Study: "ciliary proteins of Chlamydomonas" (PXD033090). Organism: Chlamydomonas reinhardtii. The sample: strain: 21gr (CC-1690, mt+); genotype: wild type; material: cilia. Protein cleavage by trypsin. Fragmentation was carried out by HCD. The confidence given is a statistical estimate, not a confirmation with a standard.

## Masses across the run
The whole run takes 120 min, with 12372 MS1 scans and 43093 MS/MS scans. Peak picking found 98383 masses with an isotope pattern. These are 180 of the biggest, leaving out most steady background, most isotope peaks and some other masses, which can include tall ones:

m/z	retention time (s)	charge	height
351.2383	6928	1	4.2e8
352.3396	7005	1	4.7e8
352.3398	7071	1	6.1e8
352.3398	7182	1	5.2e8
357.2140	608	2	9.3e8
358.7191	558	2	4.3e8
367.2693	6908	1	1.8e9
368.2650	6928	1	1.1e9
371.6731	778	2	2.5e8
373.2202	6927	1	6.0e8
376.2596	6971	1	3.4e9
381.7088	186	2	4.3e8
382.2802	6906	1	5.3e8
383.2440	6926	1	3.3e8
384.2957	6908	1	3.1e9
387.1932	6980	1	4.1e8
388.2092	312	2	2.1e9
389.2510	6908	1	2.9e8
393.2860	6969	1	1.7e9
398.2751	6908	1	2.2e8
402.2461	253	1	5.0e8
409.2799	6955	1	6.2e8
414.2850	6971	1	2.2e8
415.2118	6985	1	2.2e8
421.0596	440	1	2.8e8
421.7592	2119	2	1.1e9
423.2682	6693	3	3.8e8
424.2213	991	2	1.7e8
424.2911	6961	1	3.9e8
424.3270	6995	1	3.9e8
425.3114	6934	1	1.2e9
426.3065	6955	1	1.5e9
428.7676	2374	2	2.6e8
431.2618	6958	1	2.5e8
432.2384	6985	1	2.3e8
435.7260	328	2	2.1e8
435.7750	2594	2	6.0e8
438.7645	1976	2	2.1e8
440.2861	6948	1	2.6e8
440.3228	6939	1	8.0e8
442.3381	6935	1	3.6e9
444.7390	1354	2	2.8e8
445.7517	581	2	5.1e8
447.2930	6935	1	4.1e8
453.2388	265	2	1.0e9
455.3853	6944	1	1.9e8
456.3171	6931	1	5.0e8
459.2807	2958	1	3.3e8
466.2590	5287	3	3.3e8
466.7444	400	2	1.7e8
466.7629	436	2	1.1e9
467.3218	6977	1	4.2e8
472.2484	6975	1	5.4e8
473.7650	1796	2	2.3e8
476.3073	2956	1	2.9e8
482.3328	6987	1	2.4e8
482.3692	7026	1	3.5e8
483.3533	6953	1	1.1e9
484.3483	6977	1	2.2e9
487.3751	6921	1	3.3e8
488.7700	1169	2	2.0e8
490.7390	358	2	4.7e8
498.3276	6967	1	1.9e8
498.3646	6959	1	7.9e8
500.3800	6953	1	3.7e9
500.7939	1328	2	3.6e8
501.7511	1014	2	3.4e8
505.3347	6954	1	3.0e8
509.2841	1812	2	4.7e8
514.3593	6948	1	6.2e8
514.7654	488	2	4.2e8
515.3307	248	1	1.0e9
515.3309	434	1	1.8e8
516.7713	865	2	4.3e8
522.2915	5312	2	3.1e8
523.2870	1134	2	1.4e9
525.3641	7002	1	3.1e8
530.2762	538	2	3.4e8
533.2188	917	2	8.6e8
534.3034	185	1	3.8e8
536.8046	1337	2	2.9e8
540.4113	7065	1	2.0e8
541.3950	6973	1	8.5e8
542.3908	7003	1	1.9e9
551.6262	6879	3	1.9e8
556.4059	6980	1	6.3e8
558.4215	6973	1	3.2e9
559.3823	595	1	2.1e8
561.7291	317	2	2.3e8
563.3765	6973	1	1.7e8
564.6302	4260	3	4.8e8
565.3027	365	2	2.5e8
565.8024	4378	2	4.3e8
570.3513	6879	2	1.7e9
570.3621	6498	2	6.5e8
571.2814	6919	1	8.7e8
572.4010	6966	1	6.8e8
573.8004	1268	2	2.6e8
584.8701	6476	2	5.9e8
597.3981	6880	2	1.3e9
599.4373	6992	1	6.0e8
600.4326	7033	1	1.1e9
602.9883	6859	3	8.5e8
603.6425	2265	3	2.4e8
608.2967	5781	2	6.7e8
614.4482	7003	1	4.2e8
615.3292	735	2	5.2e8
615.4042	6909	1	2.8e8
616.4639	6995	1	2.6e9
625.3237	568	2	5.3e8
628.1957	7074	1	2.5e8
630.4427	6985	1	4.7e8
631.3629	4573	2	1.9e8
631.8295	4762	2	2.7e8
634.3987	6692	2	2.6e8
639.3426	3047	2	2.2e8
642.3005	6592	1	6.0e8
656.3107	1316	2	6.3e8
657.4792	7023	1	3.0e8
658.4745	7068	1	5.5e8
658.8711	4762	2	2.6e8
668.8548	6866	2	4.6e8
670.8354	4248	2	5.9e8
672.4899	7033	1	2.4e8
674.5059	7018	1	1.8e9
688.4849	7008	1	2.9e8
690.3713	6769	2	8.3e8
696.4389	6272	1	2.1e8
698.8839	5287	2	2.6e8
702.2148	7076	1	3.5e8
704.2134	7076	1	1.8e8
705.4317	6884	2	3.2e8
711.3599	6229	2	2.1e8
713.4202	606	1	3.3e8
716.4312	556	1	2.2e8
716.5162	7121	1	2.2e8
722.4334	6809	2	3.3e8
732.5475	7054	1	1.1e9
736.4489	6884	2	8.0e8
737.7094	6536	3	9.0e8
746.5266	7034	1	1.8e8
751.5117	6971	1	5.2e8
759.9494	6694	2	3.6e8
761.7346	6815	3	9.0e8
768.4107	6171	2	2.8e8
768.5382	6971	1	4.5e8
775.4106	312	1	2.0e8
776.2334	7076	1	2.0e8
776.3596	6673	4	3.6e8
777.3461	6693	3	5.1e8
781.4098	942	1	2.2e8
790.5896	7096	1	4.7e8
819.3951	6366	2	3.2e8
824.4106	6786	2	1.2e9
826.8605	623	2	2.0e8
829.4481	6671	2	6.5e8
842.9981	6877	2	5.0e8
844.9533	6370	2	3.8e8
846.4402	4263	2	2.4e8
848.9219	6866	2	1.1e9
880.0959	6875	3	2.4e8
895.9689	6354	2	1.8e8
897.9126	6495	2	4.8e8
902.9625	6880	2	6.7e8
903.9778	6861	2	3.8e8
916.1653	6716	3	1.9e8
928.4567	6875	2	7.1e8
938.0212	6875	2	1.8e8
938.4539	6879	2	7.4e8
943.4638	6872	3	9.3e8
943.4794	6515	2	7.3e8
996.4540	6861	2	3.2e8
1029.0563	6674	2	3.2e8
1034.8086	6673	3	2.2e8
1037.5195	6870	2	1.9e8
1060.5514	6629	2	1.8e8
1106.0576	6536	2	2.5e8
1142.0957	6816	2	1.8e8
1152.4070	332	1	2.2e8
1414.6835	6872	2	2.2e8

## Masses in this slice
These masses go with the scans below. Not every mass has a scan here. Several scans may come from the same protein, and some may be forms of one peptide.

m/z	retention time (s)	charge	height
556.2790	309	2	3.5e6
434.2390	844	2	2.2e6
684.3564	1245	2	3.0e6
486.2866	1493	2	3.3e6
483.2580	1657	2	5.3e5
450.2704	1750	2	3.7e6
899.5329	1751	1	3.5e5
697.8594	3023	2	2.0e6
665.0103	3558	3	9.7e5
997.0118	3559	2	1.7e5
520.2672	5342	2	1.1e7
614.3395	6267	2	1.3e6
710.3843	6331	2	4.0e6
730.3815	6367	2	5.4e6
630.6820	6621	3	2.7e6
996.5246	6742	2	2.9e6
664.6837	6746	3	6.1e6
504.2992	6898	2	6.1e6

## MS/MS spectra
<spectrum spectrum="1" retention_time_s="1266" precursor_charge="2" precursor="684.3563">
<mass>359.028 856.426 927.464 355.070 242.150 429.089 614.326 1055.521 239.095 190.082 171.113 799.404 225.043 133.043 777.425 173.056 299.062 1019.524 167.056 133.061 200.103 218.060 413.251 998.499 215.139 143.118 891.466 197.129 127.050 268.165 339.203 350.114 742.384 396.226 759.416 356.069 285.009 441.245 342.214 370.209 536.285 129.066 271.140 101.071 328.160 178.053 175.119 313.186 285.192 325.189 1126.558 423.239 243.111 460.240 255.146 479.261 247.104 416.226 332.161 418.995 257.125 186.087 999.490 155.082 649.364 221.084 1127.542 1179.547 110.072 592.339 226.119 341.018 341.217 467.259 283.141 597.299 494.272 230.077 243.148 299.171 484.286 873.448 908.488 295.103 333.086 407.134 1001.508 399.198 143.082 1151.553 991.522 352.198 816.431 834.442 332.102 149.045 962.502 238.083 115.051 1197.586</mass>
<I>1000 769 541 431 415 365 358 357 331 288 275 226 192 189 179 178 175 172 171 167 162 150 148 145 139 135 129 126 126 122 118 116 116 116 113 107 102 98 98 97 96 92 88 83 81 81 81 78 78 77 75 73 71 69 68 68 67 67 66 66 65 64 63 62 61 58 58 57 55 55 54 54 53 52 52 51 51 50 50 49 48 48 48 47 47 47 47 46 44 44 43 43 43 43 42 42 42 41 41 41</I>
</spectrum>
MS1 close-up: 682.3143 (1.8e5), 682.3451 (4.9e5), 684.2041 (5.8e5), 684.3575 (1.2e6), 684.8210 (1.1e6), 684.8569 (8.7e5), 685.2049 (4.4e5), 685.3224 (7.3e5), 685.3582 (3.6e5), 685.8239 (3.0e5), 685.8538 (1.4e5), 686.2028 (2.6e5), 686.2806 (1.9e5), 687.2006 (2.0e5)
First choice: GLAAGAAGGGAPTGPSR (confidence 99%)
Protein: Uncharacterized protein (CHLRE_07g325751v5, A0A2K3DJH0)
Fragment ions: 143.118 is a2 | 171.113 is b2 | 175.119 is y1 | 186.087 is internal AGG | 200.103 is internal AAG | 226.119 is internal GAP | 242.150 is b3 | 243.111 is internal AGGG | 257.125 is internal GAAG | 271.140 is internal AAGA | 283.141 is internal GGAP | 285.192 is a4 | 313.186 is b4 | 342.214 is a5 | 352.198 is b5-H2O | 370.209 is b5 | 399.198 is y4-NH3 | 413.251 is a6 | 416.226 is y4 | 423.239 is b6-H2O | 441.245 is b6 | 494.272 is b7-H2O | 597.299 is y6-NH3 | 614.326 is y6 | 742.384 is y8 | 799.404 is y9 | 856.426 is y10 | 927.464 is y11 | 998.499 is y12 | 1055.521 is y13 | 1126.558 is y14 | 1197.586 is y15

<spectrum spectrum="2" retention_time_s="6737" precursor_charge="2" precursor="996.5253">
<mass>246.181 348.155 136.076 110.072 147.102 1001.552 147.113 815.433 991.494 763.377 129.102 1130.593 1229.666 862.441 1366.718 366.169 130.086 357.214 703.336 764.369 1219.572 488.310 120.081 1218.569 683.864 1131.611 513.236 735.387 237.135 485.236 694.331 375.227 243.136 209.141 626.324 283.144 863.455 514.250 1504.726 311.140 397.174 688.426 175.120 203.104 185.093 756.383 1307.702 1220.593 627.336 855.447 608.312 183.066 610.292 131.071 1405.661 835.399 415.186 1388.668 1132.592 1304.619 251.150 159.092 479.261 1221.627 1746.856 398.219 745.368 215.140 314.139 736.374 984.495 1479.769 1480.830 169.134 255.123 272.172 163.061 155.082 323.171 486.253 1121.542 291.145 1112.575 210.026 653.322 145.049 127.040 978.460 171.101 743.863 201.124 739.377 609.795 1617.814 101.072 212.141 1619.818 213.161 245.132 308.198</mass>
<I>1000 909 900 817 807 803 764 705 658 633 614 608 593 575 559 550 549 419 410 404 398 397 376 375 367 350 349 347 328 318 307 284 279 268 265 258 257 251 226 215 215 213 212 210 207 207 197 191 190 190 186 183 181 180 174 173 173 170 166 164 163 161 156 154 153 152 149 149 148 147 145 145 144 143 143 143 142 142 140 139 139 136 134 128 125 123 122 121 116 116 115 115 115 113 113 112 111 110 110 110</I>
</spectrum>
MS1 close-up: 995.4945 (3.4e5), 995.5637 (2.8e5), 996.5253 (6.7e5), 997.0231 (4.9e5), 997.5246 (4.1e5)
First choice: TTYFLHVEPTDTVLEVK (confidence 99%)
Protein: Ubiquitin-like domain-containing protein (CHLRE_12g554750v5, A0A2K3D5V9)
Fragment ions: 110.072 is immonium H | 120.081 is immonium F | 129.102 is y1-H2O | 130.086 is y1-NH3 | 136.076 is immonium Y | 147.113 is y1 | 185.093 is b2-H2O | 201.124 is internal TV | 203.104 is b2 | 209.141 is internal HV-CO | 213.161 is internal VL | 215.140 is internal LE-CO | 237.135 is internal HV | 243.136 is internal LE | 246.181 is y2 | 251.150 is internal LH | 283.144 is internal YF-CO | 311.140 is internal YF | 348.155 is b3-H2O | 357.214 is y3-H2O | 366.169 is b3 | 375.227 is y3 | 398.219 is internal FLH | 415.186 is internal PTDT | 479.261 is internal LHVE | 485.236 is a4 | 488.310 is y4 | 513.236 is b4 | 514.250 is internal PTDTV | 608.312 is b5-H2O | 626.324 is b5 | 627.336 is internal PTDTVL | 683.864 is y12^2 | 688.426 is y6 | 694.331 is b12-H2O^2 | 703.336 is b12^2 | 735.387 is a6 | 743.863 is b13-H2O^2 | 745.368 is b6-H2O | 763.377 is b6 | 862.441 is b7 | 991.494 is b8 | 1001.552 is y9 | 1112.575 is y10-H2O | 1130.593 is y10 | 1229.666 is y11 | 1304.619 is b11 | 1366.718 is y12 | 1405.661 is b12 | 1504.726 is b13 | 1617.814 is b14 | 1746.856 is b15

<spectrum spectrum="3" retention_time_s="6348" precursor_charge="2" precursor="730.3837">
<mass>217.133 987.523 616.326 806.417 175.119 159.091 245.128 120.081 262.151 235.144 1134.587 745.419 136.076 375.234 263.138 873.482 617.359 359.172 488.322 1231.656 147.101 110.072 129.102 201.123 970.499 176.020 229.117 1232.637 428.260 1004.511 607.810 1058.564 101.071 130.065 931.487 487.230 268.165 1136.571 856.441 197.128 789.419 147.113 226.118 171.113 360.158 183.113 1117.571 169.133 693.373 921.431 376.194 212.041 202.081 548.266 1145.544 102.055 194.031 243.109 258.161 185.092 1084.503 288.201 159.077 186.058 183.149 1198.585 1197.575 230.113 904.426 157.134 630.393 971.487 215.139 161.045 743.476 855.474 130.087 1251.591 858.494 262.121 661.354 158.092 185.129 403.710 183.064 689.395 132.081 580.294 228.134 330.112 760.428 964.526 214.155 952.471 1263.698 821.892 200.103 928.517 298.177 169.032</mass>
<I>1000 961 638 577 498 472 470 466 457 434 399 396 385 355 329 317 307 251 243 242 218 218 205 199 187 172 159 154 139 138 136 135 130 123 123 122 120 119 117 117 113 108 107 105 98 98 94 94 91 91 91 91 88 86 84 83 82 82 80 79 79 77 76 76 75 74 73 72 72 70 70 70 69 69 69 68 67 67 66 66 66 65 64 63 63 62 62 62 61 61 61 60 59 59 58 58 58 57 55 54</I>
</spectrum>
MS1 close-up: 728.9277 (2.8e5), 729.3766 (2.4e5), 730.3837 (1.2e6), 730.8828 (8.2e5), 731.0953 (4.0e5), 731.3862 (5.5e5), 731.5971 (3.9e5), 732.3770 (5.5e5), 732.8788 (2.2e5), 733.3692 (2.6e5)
First choice: LDPFNQQEILSR (confidence 99%)
Protein: Uncharacterized protein (CHLRE_07g325751v5, A0A2K3DJH0)
Fragment ions: 101.071 is immonium Q | 102.055 is immonium E | 120.081 is immonium F | 158.092 is y1-NH3 | 175.119 is y1 | 201.123 is a2 | 229.117 is b2 | 243.109 is internal NQ | 245.128 is y2-NH3 | 262.121 is internal FN | 262.151 is y2 | 298.177 is a3 | 359.172 is internal PFN | 360.158 is internal DPF | 375.234 is y3 | 487.230 is internal PFNQ | 488.322 is y4 | 607.810 is y10-NH3^2 | 616.326 is y10^2 | 617.359 is y5 | 745.419 is y6 | 855.474 is y7-H2O | 856.441 is y7-NH3 | 873.482 is y7 | 970.499 is y8-NH3 | 987.523 is y8 | 1117.571 is y9-NH3 | 1134.587 is y9 | 1231.656 is y10

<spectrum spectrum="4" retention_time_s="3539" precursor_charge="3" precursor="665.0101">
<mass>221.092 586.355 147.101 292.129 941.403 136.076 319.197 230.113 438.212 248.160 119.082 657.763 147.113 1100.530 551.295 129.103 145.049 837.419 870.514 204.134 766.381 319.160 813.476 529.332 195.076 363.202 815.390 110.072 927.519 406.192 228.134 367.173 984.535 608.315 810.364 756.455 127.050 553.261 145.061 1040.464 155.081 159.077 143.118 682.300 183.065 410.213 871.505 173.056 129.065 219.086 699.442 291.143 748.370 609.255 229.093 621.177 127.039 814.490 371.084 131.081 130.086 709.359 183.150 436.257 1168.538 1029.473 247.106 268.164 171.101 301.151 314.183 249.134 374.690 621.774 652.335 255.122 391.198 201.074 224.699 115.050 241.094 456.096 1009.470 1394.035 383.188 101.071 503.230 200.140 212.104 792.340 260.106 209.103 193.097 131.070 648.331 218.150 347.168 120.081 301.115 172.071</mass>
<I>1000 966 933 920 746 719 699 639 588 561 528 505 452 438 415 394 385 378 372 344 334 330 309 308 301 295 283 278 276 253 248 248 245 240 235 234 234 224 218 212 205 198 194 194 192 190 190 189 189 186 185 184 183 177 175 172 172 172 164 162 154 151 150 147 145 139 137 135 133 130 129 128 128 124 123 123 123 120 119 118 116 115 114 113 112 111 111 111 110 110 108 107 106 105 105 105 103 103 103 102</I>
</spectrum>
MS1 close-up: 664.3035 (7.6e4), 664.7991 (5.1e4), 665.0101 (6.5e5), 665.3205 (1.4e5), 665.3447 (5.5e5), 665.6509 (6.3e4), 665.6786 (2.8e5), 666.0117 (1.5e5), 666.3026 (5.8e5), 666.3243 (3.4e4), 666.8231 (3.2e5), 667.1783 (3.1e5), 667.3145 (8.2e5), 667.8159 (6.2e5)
First choice: SAAHALGTGAN[+0.9840]GGGGGGLGPIATK (confidence 90%)
Protein: Uncharacterized protein (CHLRE_07g325751v5, A0A2K3DJH0)
Fragment ions: 110.072 is immonium H | 129.103 is y1-H2O | 130.086 is y1-NH3 | 131.081 is a2 | 147.113 is y1 | 159.077 is b2 | 172.071 is internal GGG | 212.104 is b3-H2O | 228.134 is internal GGL | 229.093 is internal GGGG | 230.113 is b3 | 248.160 is y2 | 268.164 is internal LGP | 301.115 is internal GAN[+0.9840]G | 319.197 is y3 | 367.173 is b4 | 374.690 is b9-H2O^2 | 410.213 is b10-H2O^2 | 438.212 is b5 | 529.332 is y5 | 551.295 is b6 | 553.261 is b14-H2O^2 | 586.355 is y6 | 608.315 is b7 | 699.442 is y7 | 709.359 is b8 | 748.370 is b9-H2O | 756.455 is y8 | 766.381 is b9 | 813.476 is y9 | 837.419 is b10 | 870.514 is y10 | 927.519 is y11 | 984.535 is y12 | 1009.470 is b12

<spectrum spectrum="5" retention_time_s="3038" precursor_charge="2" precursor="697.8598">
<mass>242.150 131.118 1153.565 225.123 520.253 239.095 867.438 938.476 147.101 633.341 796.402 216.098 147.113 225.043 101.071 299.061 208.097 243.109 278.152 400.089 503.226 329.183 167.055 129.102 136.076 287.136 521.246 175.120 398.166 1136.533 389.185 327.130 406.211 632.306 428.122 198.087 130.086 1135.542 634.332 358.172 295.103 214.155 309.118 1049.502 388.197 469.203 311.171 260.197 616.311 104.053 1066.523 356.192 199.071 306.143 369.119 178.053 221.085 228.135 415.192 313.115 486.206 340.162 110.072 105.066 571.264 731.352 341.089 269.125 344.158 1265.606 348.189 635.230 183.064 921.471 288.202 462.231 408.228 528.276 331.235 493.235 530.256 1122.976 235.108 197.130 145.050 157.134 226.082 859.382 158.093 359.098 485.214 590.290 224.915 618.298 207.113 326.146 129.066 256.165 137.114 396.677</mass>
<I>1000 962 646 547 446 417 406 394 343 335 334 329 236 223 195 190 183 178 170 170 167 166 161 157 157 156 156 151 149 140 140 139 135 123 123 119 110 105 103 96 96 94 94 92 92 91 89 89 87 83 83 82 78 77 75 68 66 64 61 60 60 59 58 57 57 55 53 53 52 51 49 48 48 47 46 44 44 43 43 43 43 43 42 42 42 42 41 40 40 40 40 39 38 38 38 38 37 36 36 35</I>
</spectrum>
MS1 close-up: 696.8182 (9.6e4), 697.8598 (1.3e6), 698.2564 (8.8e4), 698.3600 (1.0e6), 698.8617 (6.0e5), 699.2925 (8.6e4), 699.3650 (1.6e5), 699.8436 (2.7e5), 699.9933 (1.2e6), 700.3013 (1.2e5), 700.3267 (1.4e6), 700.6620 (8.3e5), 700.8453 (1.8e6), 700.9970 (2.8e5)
First choice: IQSQAAYLNQMK (confidence 99%)
Protein: Uncharacterized protein (CHLRE_07g325751v5, A0A2K3DJH0)
Fragment ions: 101.071 is immonium Q | 104.053 is immonium M | 129.102 is y1-H2O | 130.086 is y1-NH3 | 136.076 is immonium Y | 147.113 is y1 | 198.087 is internal QS-H2O | 207.113 is internal AY-CO | 214.155 is a2 | 216.098 is internal QS | 225.123 is b2-NH3 | 228.135 is internal LN | 235.108 is internal AY | 242.150 is b2 | 243.109 is internal NQ | 269.125 is internal SQA-H2O | 278.152 is y2 | 287.136 is internal SQA | 306.143 is internal AAY | 311.171 is b3-H2O | 326.146 is internal QSQ-H2O | 329.183 is b3 | 344.158 is internal QSQ | 348.189 is internal AYL | 356.192 is internal LNQ | 358.172 is internal SQAA | 389.185 is y3-NH3 | 406.211 is y3 | 415.192 is internal QSQA | 462.231 is internal AYLN | 503.226 is y4-NH3 | 520.253 is y4 | 528.276 is b5 | 616.311 is y5-NH3 | 632.306 is y11-H2O^2 | 633.341 is y5 | 796.402 is y6 | 867.438 is y7 | 938.476 is y8 | 1049.502 is y9-NH3 | 1136.533 is y10-NH3 | 1153.565 is y10

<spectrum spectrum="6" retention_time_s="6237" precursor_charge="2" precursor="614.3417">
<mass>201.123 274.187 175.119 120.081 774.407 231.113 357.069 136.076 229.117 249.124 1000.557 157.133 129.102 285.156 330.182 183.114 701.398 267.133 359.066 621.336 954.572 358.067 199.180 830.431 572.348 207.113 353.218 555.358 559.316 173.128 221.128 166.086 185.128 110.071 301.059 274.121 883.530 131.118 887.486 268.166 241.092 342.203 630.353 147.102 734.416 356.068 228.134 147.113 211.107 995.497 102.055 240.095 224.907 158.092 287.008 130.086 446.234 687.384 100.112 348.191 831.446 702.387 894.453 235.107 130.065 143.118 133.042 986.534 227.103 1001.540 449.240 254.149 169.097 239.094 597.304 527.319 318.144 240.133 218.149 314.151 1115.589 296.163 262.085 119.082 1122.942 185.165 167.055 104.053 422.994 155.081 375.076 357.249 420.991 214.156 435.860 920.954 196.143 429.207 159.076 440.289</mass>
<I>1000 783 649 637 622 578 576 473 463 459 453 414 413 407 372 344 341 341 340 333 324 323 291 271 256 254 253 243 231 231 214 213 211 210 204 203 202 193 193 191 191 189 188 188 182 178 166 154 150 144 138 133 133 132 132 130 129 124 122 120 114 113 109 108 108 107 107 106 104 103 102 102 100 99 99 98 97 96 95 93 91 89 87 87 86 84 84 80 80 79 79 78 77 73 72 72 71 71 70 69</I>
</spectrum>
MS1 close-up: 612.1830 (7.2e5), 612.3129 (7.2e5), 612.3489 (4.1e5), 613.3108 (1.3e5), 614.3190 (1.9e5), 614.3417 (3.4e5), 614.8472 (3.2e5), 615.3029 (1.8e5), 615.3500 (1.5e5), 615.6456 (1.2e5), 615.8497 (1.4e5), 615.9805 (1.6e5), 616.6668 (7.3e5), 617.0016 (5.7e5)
First choice: LNGLEAALGDVR (confidence 99%)
Protein: Uncharacterized protein (CHLRE_07g325751v5, A0A2K3DJH0)
Fragment ions: 102.055 is immonium E | 158.092 is y1-NH3 | 175.119 is y1 | 211.107 is b2-NH3 | 228.134 is b2 | 274.187 is y2 | 285.156 is b3 | 429.207 is y4-NH3 | 446.234 is y4 | 559.316 is y5 | 630.353 is y6 | 701.398 is y7 | 830.431 is y8 | 1000.557 is y10

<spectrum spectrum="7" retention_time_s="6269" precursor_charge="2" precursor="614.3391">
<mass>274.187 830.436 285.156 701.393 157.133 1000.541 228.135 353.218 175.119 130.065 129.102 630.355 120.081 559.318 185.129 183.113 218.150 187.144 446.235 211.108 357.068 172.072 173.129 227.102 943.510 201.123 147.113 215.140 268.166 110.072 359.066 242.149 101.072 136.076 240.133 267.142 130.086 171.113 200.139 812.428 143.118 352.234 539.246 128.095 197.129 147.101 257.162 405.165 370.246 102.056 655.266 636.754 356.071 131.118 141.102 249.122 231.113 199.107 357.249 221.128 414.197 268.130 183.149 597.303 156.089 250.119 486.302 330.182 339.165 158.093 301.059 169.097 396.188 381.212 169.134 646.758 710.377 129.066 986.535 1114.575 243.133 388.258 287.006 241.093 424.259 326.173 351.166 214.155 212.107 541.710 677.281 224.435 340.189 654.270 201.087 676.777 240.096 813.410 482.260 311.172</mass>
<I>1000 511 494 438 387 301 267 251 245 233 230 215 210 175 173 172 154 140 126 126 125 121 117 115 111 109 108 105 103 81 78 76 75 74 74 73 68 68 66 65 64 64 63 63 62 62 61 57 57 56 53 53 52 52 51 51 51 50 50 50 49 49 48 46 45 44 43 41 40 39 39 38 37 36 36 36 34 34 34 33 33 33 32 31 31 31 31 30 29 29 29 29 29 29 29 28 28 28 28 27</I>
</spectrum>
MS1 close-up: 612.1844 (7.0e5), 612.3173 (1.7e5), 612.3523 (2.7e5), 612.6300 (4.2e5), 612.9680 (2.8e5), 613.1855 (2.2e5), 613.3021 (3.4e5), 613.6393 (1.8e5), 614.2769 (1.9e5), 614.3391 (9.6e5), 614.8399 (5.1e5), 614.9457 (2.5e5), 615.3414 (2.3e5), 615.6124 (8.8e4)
The same precursor as scan 6. Recurring here: scan 6's y1, y2, y4, y5, y6, y7, y8 and y10.
First choice: LNGLEAALGDVR (confidence 99%)
Protein: Uncharacterized protein (CHLRE_07g325751v5, A0A2K3DJH0)
Fragment ions: 102.056 is immonium E | 143.118 is internal GL-CO | 157.133 is internal AL-CO | 158.093 is y1-NH3 | 171.113 is internal GL | 172.072 is internal NG | 175.119 is y1 | 185.129 is internal AL | 200.139 is a2 | 201.087 is internal EA | 211.108 is b2-NH3 | 215.140 is internal LE-CO | 228.135 is b2 | 242.149 is internal ALG | 243.133 is internal LE | 257.162 is a3 | 267.142 is b3-H2O | 268.130 is b3-NH3 | 274.187 is y2 | 285.156 is b3 | 381.212 is b4-NH3 | 414.197 is internal NGLE | 446.235 is y4 | 559.318 is y5 | 630.355 is y6 | 701.393 is y7 | 812.428 is y8-H2O | 813.410 is y8-NH3 | 830.436 is y8 | 1000.541 is y10 | 1114.575 is y11

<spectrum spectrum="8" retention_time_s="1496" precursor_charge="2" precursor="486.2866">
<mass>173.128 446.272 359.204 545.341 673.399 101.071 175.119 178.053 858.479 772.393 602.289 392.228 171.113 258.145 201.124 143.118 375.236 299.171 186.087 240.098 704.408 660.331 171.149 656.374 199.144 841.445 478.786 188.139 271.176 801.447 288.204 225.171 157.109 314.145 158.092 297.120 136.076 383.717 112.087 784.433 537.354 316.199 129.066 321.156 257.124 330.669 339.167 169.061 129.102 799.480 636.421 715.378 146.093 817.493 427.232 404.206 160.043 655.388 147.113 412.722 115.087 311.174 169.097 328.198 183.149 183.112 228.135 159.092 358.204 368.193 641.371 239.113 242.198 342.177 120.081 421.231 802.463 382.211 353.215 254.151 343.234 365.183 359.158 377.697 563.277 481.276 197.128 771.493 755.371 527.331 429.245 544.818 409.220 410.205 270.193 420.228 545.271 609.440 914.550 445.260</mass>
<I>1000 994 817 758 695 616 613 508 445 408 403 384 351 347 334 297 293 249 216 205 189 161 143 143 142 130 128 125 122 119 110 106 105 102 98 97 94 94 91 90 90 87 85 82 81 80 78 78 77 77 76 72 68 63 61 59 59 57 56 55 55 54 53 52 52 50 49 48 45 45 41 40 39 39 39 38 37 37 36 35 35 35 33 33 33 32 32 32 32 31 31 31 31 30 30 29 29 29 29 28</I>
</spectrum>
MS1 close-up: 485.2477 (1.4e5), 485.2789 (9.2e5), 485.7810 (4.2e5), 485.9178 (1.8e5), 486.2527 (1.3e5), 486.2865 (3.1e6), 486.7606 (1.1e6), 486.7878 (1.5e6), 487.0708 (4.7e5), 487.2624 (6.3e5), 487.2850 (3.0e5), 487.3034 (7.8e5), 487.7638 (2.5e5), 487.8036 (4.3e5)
First choice: LGQQVASLR (confidence 99%)
Protein: Uncharacterized protein (CHLRE_07g325751v5, A0A2K3DJH0)
Fragment ions: 101.071 is immonium Q | 112.087 is immonium R-NH3 | 143.118 is a2 | 157.109 is y1-H2O | 158.092 is y1-NH3 | 171.113 is b2 | 173.128 is internal SL-CO | 175.119 is y1 | 183.112 is internal SL-H2O | 186.087 is internal GQ | 201.124 is internal SL | 228.135 is internal QV | 257.124 is internal QQ | 258.145 is internal VAS | 270.193 is y2-H2O | 271.176 is a3 | 288.204 is y2 | 299.171 is b3 | 314.145 is internal GQQ | 328.198 is y6-H2O^2 | 375.236 is y3 | 392.228 is y7-H2O^2 | 409.220 is b4-H2O | 410.205 is b4-NH3 | 421.231 is y8-NH3^2 | 427.232 is b4 | 429.245 is y4-NH3 | 446.272 is y4 | 527.331 is y5-H2O | 545.341 is y5 | 655.388 is y6-H2O | 656.374 is y6-NH3 | 673.399 is y6 | 784.433 is y7-NH3 | 841.445 is y8-NH3 | 858.479 is y8

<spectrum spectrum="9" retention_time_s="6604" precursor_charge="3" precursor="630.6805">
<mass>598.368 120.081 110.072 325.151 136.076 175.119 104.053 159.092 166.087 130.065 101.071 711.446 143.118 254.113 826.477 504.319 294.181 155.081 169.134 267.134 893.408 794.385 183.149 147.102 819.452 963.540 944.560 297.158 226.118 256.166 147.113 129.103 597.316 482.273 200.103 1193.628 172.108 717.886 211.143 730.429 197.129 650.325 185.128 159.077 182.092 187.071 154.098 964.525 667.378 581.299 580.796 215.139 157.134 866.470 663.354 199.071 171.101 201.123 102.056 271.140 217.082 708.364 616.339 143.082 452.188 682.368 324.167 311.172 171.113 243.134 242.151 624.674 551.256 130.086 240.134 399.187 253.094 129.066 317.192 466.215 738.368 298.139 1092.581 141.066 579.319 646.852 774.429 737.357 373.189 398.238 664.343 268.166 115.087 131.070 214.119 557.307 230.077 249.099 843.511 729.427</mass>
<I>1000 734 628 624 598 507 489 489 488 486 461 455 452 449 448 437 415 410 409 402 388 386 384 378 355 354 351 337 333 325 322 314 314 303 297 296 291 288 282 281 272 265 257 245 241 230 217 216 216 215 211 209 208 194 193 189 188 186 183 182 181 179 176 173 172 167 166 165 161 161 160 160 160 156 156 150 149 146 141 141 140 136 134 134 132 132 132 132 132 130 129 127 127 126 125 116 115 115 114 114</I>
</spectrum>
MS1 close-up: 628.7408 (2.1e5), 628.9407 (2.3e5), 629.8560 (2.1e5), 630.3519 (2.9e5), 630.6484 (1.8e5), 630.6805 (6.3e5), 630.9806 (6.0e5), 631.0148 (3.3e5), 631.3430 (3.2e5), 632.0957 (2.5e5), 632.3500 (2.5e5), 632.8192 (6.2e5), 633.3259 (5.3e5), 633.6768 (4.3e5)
First choice: QAAALAAVTEHDLPALAAR with an M+1 precursor (confidence 99%)
Protein: Uncharacterized protein (CHLRE_07g325751v5, A0A2K3DJH0)
Fragment ions: 101.071 is a1 | 102.056 is immonium E | 110.072 is immonium H | 172.108 is a2 | 175.119 is y1 | 182.092 is b2-H2O | 200.103 is b2 | 214.119 is internal AAA | 242.151 is internal AAV | 254.113 is b3-NH3 | 256.166 is internal AAL | 271.140 is b3 | 317.192 is y3 | 324.167 is b4-H2O | 325.151 is b4-NH3 | 482.273 is y9^2 | 579.319 is b7-H2O | 580.796 is b12-H2O^2 | 581.299 is b12-H2O^2 13C | 597.316 is y11^2 | 598.368 is y6 | 624.674 is parent-NH3^3 | 646.852 is y12^2 | 682.368 is y13^2 | 711.446 is y7 | 717.886 is y14^2 | 774.429 is y15^2 | 826.477 is y8 | 963.540 is y9 | 1092.581 is y10 | 1193.628 is y11

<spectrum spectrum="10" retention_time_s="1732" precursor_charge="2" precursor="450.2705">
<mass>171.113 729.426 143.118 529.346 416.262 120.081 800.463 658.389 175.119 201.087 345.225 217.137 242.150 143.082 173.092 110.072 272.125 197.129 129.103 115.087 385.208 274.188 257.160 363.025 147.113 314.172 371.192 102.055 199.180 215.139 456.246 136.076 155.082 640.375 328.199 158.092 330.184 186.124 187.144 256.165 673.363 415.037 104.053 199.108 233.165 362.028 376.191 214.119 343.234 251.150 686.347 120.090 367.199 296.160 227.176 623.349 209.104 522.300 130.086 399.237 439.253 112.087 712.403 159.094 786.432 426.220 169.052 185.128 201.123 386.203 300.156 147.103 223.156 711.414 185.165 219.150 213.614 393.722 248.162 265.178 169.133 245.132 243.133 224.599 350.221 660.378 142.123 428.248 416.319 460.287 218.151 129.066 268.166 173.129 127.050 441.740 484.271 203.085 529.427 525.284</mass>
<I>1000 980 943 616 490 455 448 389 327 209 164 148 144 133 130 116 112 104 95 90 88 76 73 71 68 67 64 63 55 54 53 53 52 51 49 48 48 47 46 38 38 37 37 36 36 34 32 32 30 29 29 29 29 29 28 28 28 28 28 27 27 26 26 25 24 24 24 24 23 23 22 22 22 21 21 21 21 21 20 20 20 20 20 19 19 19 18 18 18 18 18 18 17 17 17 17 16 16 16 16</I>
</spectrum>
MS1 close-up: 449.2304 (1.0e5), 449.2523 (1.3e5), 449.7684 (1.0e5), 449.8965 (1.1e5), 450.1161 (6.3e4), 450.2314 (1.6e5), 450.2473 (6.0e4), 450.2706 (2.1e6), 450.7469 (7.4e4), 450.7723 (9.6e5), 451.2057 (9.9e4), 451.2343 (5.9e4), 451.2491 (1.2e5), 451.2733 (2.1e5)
First choice: VAAELAAVR (confidence 99%)
Protein: Uncharacterized protein (CHLRE_07g325751v5, A0A2K3DJH0)
Fragment ions: 102.055 is immonium E | 112.087 is immonium R-NH3 | 115.087 is internal AA-CO | 143.082 is internal AA | 143.118 is a2 | 158.092 is y1-NH3 | 171.113 is b2 | 173.092 is internal AE-CO | 175.119 is y1 | 185.128 is internal LA | 201.087 is internal AE | 215.139 is internal EL-CO | 242.150 is b3 | 243.133 is internal EL | 256.165 is internal LAA | 257.160 is y2-NH3 | 265.178 is y5^2 | 272.125 is internal AAE | 274.188 is y2 | 296.160 is internal AEL-H2O | 314.172 is internal AEL | 328.199 is y3-NH3 | 345.225 is y3 | 371.192 is b4 | 385.208 is internal AAEL | 399.237 is y4-NH3 | 416.262 is y4 | 529.346 is y5 | 640.375 is y6-H2O | 658.389 is y6 | 711.414 is y7-H2O | 712.403 is y7-NH3 | 729.426 is y7 | 800.463 is y8

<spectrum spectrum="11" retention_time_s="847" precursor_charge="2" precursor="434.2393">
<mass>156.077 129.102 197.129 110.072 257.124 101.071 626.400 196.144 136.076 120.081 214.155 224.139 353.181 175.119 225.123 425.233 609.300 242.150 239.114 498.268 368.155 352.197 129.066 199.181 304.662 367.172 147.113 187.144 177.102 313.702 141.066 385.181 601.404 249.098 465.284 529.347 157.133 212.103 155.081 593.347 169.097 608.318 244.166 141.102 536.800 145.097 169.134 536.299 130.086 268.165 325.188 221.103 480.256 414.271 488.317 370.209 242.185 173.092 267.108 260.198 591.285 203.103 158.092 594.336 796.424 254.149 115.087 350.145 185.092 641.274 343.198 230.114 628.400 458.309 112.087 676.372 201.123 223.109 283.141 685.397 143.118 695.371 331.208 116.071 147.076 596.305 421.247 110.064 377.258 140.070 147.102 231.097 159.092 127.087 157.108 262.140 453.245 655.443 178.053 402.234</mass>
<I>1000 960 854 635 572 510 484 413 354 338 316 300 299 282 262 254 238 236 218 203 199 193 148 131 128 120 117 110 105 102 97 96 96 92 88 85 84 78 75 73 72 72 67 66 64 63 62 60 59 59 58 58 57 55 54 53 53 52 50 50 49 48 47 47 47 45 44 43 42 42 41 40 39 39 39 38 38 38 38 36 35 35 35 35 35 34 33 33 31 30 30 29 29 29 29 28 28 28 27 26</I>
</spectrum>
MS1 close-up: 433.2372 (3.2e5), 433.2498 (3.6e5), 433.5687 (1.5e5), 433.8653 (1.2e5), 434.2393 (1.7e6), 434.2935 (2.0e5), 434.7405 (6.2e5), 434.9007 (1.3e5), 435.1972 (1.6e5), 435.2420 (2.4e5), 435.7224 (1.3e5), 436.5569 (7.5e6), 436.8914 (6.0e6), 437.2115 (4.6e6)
First choice: QLQLQTH (confidence 99%)
Protein: Uncharacterized protein (CHLRE_07g325751v5, A0A2K3DJH0)
Fragment ions: 101.071 is a1 | 110.072 is immonium H | 156.077 is y1 | 212.103 is internal QT-H2O | 214.155 is a2 | 224.139 is b2-H2O | 225.123 is b2-NH3 | 230.114 is internal QT | 239.114 is y2-H2O | 242.150 is b2 | 257.124 is y2 | 304.662 is y5-H2O^2 | 325.188 is internal LQT-H2O | 343.198 is internal LQT | 352.197 is b3-H2O | 353.181 is b3-NH3 | 367.172 is y3-H2O | 368.155 is y3-NH3 | 370.209 is b3 | 385.181 is y3 | 425.233 is parent-H2O^2 | 465.284 is b4-H2O | 480.256 is y4-H2O | 498.268 is y4 | 593.347 is b5-H2O | 608.318 is y5-H2O | 609.300 is y5-NH3 | 695.371 is b6-NH3

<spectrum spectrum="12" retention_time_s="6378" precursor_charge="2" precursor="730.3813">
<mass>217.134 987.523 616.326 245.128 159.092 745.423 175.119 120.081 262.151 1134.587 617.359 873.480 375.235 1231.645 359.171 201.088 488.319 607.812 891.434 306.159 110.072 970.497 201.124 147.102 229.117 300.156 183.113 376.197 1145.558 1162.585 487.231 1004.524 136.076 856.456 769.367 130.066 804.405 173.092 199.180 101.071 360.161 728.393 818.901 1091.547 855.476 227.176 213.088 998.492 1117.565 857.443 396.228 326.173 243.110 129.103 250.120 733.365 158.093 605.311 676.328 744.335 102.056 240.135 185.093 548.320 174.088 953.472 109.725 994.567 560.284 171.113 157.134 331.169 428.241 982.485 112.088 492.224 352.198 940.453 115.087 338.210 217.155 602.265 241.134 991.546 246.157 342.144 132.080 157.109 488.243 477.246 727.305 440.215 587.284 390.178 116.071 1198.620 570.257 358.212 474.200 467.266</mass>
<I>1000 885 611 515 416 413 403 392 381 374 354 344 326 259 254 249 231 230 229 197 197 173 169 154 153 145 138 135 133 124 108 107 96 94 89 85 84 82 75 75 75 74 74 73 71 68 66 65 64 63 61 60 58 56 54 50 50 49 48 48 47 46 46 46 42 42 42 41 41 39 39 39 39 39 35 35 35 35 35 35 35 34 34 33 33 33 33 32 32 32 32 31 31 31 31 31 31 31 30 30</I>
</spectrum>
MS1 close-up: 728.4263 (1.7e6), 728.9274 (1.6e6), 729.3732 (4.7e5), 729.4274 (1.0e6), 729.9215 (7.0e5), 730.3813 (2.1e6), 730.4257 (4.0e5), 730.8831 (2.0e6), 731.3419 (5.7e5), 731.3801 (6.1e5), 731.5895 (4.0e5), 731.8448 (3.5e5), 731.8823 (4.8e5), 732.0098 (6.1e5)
Same precursor as scan 3. Shared peaks include that scan's y4, y5, y6, y7, y8, y9, y10 and y10^2.
First choice: LDPFNQQEILSR (confidence 99%)
Protein: Uncharacterized protein (CHLRE_07g325751v5, A0A2K3DJH0)
Fragment ions: 101.071 is immonium Q | 102.056 is immonium E | 112.088 is immonium R-NH3 | 120.081 is immonium F | 157.109 is y1-H2O | 158.093 is y1-NH3 | 175.119 is y1 | 185.093 is internal DP-CO | 199.180 is internal IL-CO | 201.124 is a2 | 213.088 is internal DP | 227.176 is internal IL | 229.117 is b2 | 243.110 is internal NQ | 245.128 is y2-NH3 | 262.151 is y2 | 326.173 is b3 | 358.212 is y3-NH3 | 359.171 is internal PFN | 375.235 is y3 | 390.178 is internal FNQ | 428.241 is y7-H2O^2 | 474.200 is internal DPFN | 487.231 is internal PFNQ | 488.319 is y4 | 570.257 is b5-NH3 | 587.284 is b5 | 607.812 is y10-NH3^2 | 616.326 is y10^2 | 617.359 is y5 | 728.393 is y6-NH3 | 744.335 is internal PFNQQE | 745.423 is y6 | 855.476 is y7-H2O | 856.456 is y7-NH3 | 873.480 is y7 | 970.497 is y8-NH3 | 987.523 is y8 | 1117.565 is y9-NH3 | 1134.587 is y9 | 1198.620 is b10 | 1231.645 is y10

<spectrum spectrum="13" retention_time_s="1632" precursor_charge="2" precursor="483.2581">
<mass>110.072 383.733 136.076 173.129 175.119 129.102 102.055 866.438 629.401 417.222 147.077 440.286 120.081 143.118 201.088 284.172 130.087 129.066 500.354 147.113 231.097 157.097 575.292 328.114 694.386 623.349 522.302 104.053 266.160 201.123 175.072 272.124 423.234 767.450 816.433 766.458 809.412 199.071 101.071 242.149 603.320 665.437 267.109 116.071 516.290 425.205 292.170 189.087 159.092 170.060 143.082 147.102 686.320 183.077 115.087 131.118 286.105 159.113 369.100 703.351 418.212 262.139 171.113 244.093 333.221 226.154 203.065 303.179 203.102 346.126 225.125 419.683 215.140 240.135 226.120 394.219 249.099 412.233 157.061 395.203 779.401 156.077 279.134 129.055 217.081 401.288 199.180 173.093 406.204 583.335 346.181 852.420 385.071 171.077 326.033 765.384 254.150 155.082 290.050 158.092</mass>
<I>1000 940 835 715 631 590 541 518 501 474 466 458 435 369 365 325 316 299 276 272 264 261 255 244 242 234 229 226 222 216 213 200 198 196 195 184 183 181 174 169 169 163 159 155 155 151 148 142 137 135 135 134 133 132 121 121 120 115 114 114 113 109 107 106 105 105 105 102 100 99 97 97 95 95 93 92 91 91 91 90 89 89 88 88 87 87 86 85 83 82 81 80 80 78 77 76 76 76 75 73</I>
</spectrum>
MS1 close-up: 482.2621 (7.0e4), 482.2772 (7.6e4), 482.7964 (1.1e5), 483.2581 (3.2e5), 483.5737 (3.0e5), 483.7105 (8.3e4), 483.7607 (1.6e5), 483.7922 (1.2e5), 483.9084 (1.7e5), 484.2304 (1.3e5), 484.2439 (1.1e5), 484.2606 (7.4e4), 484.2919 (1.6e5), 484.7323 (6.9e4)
First choice: VGDATVFTR (confidence 99%)
Protein: Uncharacterized protein (CHLRE_10g428664v5, A0A2K3D9P4)
Fragment ions: 120.081 is immonium F | 129.102 is a2 | 157.097 is b2 | 158.092 is y1-NH3 | 175.119 is y1 | 272.124 is b3 | 406.204 is y3-NH3 | 423.234 is y3 | 425.205 is y8-NH3^2 | 522.302 is y4 | 623.349 is y5 | 694.386 is y6 | 809.412 is y7 | 866.438 is y8

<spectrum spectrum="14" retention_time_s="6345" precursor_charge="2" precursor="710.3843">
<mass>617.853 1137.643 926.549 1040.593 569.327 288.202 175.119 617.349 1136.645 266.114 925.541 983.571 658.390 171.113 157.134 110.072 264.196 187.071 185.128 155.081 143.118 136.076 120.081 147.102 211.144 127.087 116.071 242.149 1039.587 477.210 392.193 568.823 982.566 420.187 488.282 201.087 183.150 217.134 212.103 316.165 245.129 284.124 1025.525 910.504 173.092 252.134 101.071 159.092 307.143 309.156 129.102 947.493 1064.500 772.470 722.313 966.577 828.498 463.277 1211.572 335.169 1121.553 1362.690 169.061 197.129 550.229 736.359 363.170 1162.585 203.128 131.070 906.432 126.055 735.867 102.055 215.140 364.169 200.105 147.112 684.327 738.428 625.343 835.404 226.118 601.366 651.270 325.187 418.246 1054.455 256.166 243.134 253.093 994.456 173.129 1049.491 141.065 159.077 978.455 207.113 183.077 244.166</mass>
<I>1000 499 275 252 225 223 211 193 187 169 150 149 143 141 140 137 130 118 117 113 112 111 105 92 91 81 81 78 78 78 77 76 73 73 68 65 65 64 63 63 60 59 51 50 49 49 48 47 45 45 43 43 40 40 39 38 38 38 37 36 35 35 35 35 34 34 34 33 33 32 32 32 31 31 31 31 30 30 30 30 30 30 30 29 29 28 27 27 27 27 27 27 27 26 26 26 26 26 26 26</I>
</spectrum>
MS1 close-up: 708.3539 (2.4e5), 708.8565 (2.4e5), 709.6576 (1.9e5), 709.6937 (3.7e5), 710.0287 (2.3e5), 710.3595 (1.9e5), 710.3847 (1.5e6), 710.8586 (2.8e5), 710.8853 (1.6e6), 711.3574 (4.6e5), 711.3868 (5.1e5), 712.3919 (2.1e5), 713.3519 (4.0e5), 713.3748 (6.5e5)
First choice: EGPPGGPGLGIAELR (confidence 99%)
Protein: Uncharacterized protein (CHLRE_07g325751v5, A0A2K3DJH0)
Fragment ions: 102.055 is a1 | 159.077 is a2 | 169.061 is b2-H2O | 175.119 is y1 | 187.071 is b2 | 212.103 is internal PGG | 242.149 is internal GIA | 252.134 is internal GPP | 266.114 is b3-H2O | 284.124 is b3 | 288.202 is y2 | 309.156 is internal GPPG | 325.187 is internal GPGL | 363.170 is b4-H2O | 420.187 is b5-H2O | 463.277 is y9^2 | 477.210 is b6-H2O | 488.282 is y4 | 568.823 is y12^2 | 601.366 is y5 | 617.349 is y13^2 | 658.390 is y6 | 828.498 is y8 | 925.541 is y9 | 982.566 is y10 | 1039.587 is y11 | 1136.645 is y12
Apparently also in the isolation window: LPFASALATGADC[+57.0215]K, 2+, precursor 711.36. Ions: 147.112 is y1 | 211.144 is b2 | 307.143 is y2 | 550.229 is y5 | 722.313 is y7 | 906.432 is y9 | 1064.500 is y11 | 1211.572 is y12

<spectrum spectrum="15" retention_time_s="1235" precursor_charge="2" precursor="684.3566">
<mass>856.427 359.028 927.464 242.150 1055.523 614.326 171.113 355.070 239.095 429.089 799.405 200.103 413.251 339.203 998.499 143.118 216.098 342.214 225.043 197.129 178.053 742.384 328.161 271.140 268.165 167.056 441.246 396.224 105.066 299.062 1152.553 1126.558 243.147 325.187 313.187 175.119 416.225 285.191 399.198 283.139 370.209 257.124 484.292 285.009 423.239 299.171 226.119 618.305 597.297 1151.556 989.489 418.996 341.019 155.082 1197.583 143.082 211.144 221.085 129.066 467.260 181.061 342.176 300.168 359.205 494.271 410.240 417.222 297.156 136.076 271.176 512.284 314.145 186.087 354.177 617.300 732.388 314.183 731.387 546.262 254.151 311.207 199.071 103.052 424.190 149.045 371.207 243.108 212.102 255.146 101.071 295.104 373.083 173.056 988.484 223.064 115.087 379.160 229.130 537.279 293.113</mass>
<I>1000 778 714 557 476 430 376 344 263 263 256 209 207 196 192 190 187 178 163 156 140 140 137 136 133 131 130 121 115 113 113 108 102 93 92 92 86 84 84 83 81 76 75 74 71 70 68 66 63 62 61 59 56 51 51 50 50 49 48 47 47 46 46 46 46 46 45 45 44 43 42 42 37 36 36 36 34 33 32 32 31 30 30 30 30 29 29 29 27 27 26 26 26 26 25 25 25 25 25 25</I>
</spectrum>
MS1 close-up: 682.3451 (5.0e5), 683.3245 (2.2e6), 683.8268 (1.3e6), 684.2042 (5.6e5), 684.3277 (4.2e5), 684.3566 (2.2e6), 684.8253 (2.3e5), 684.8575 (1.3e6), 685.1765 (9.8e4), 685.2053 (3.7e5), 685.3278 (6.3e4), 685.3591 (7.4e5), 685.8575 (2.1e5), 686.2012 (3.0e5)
Same precursor as scan 1. The peaks in common include that scan's y6, y8, y9, y10, y11, y12, y13 and y14.
First choice: GLAAGAAGGGAPTGPSR (confidence 99%)
Protein: Uncharacterized protein (CHLRE_07g325751v5, A0A2K3DJH0)
Fragment ions: 101.071 is internal AG-CO | 115.087 is internal AA-CO | 129.066 is internal AG | 143.082 is internal AA | 143.118 is a2 | 155.082 is internal GP | 171.113 is b2 | 175.119 is y1 | 186.087 is internal AGG | 200.103 is internal AAG | 226.119 is internal GAP | 242.150 is b3 | 243.108 is internal AGGG | 257.124 is internal GAAG | 271.140 is internal AAGA | 283.139 is internal GGAP | 285.191 is a4 | 313.187 is b4 | 342.176 is y3-NH3 | 342.214 is a5 | 359.205 is y3 | 370.209 is b5 | 399.198 is y4-NH3 | 413.251 is a6 | 416.225 is y4 | 423.239 is b6-H2O | 441.246 is b6 | 494.271 is b7-H2O | 512.284 is b7 | 597.297 is y6-NH3 | 614.326 is y6 | 742.384 is y8 | 799.405 is y9 | 856.427 is y10 | 927.464 is y11 | 998.499 is y12 | 1055.523 is y13 | 1126.558 is y14

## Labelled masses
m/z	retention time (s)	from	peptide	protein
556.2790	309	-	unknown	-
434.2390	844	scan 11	QLQLQTH	Uncharacterized protein (A0A2K3DJH0)
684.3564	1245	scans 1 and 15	GLAAGAAGGGAPTGPSR	Uncharacterized protein (A0A2K3DJH0)
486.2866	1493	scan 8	LGQQVASLR	Uncharacterized protein (A0A2K3DJH0)
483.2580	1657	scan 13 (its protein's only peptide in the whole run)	VGDATVFTR	Uncharacterized protein (A0A2K3D9P4) (rests on one peptide)
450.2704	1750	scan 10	VAAELAAVR	Uncharacterized protein (A0A2K3DJH0)
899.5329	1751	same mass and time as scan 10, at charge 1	VAAELAAVR	Uncharacterized protein (A0A2K3DJH0)
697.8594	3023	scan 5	IQSQAAYLNQMK	Uncharacterized protein (A0A2K3DJH0)
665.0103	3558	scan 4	SAAHALGTGAN[+0.9840]GGGGGGLGPIATK	Uncharacterized protein (A0A2K3DJH0)
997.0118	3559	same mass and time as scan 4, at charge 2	SAAHALGTGAN[+0.9840]GGGGGGLGPIATK	Uncharacterized protein (A0A2K3DJH0)
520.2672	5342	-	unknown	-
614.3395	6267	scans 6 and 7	LNGLEAALGDVR	Uncharacterized protein (A0A2K3DJH0)
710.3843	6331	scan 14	EGPPGGPGLGIAELR	Uncharacterized protein (A0A2K3DJH0)
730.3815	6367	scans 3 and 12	LDPFNQQEILSR	Uncharacterized protein (A0A2K3DJH0)
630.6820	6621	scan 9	QAAALAAVTEHDLPALAAR with an M+1 precursor	Uncharacterized protein (A0A2K3DJH0)
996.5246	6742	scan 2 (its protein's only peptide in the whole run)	TTYFLHVEPTDTVLEVK	Ubiquitin-like domain-containing protein (A0A2K3D5V9) (rests on one peptide)
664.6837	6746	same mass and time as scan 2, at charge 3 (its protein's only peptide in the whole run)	TTYFLHVEPTDTVLEVK	Ubiquitin-like domain-containing protein (A0A2K3D5V9) (rests on one peptide)
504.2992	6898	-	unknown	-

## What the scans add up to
- Scans 1, 3, 4, 5, 6, 7, 8, 9, 10, 11, 12, 14 and 15: 10 peptides of Uncharacterized protein (CHLRE_07g325751v5, A0A2K3DJH0). These scans cover residues 46-57, 92-103, 295-311, 362-370, 383-391, 459-477, 502-513, 551-557, 582-605 and 656-670 of its 754 residues.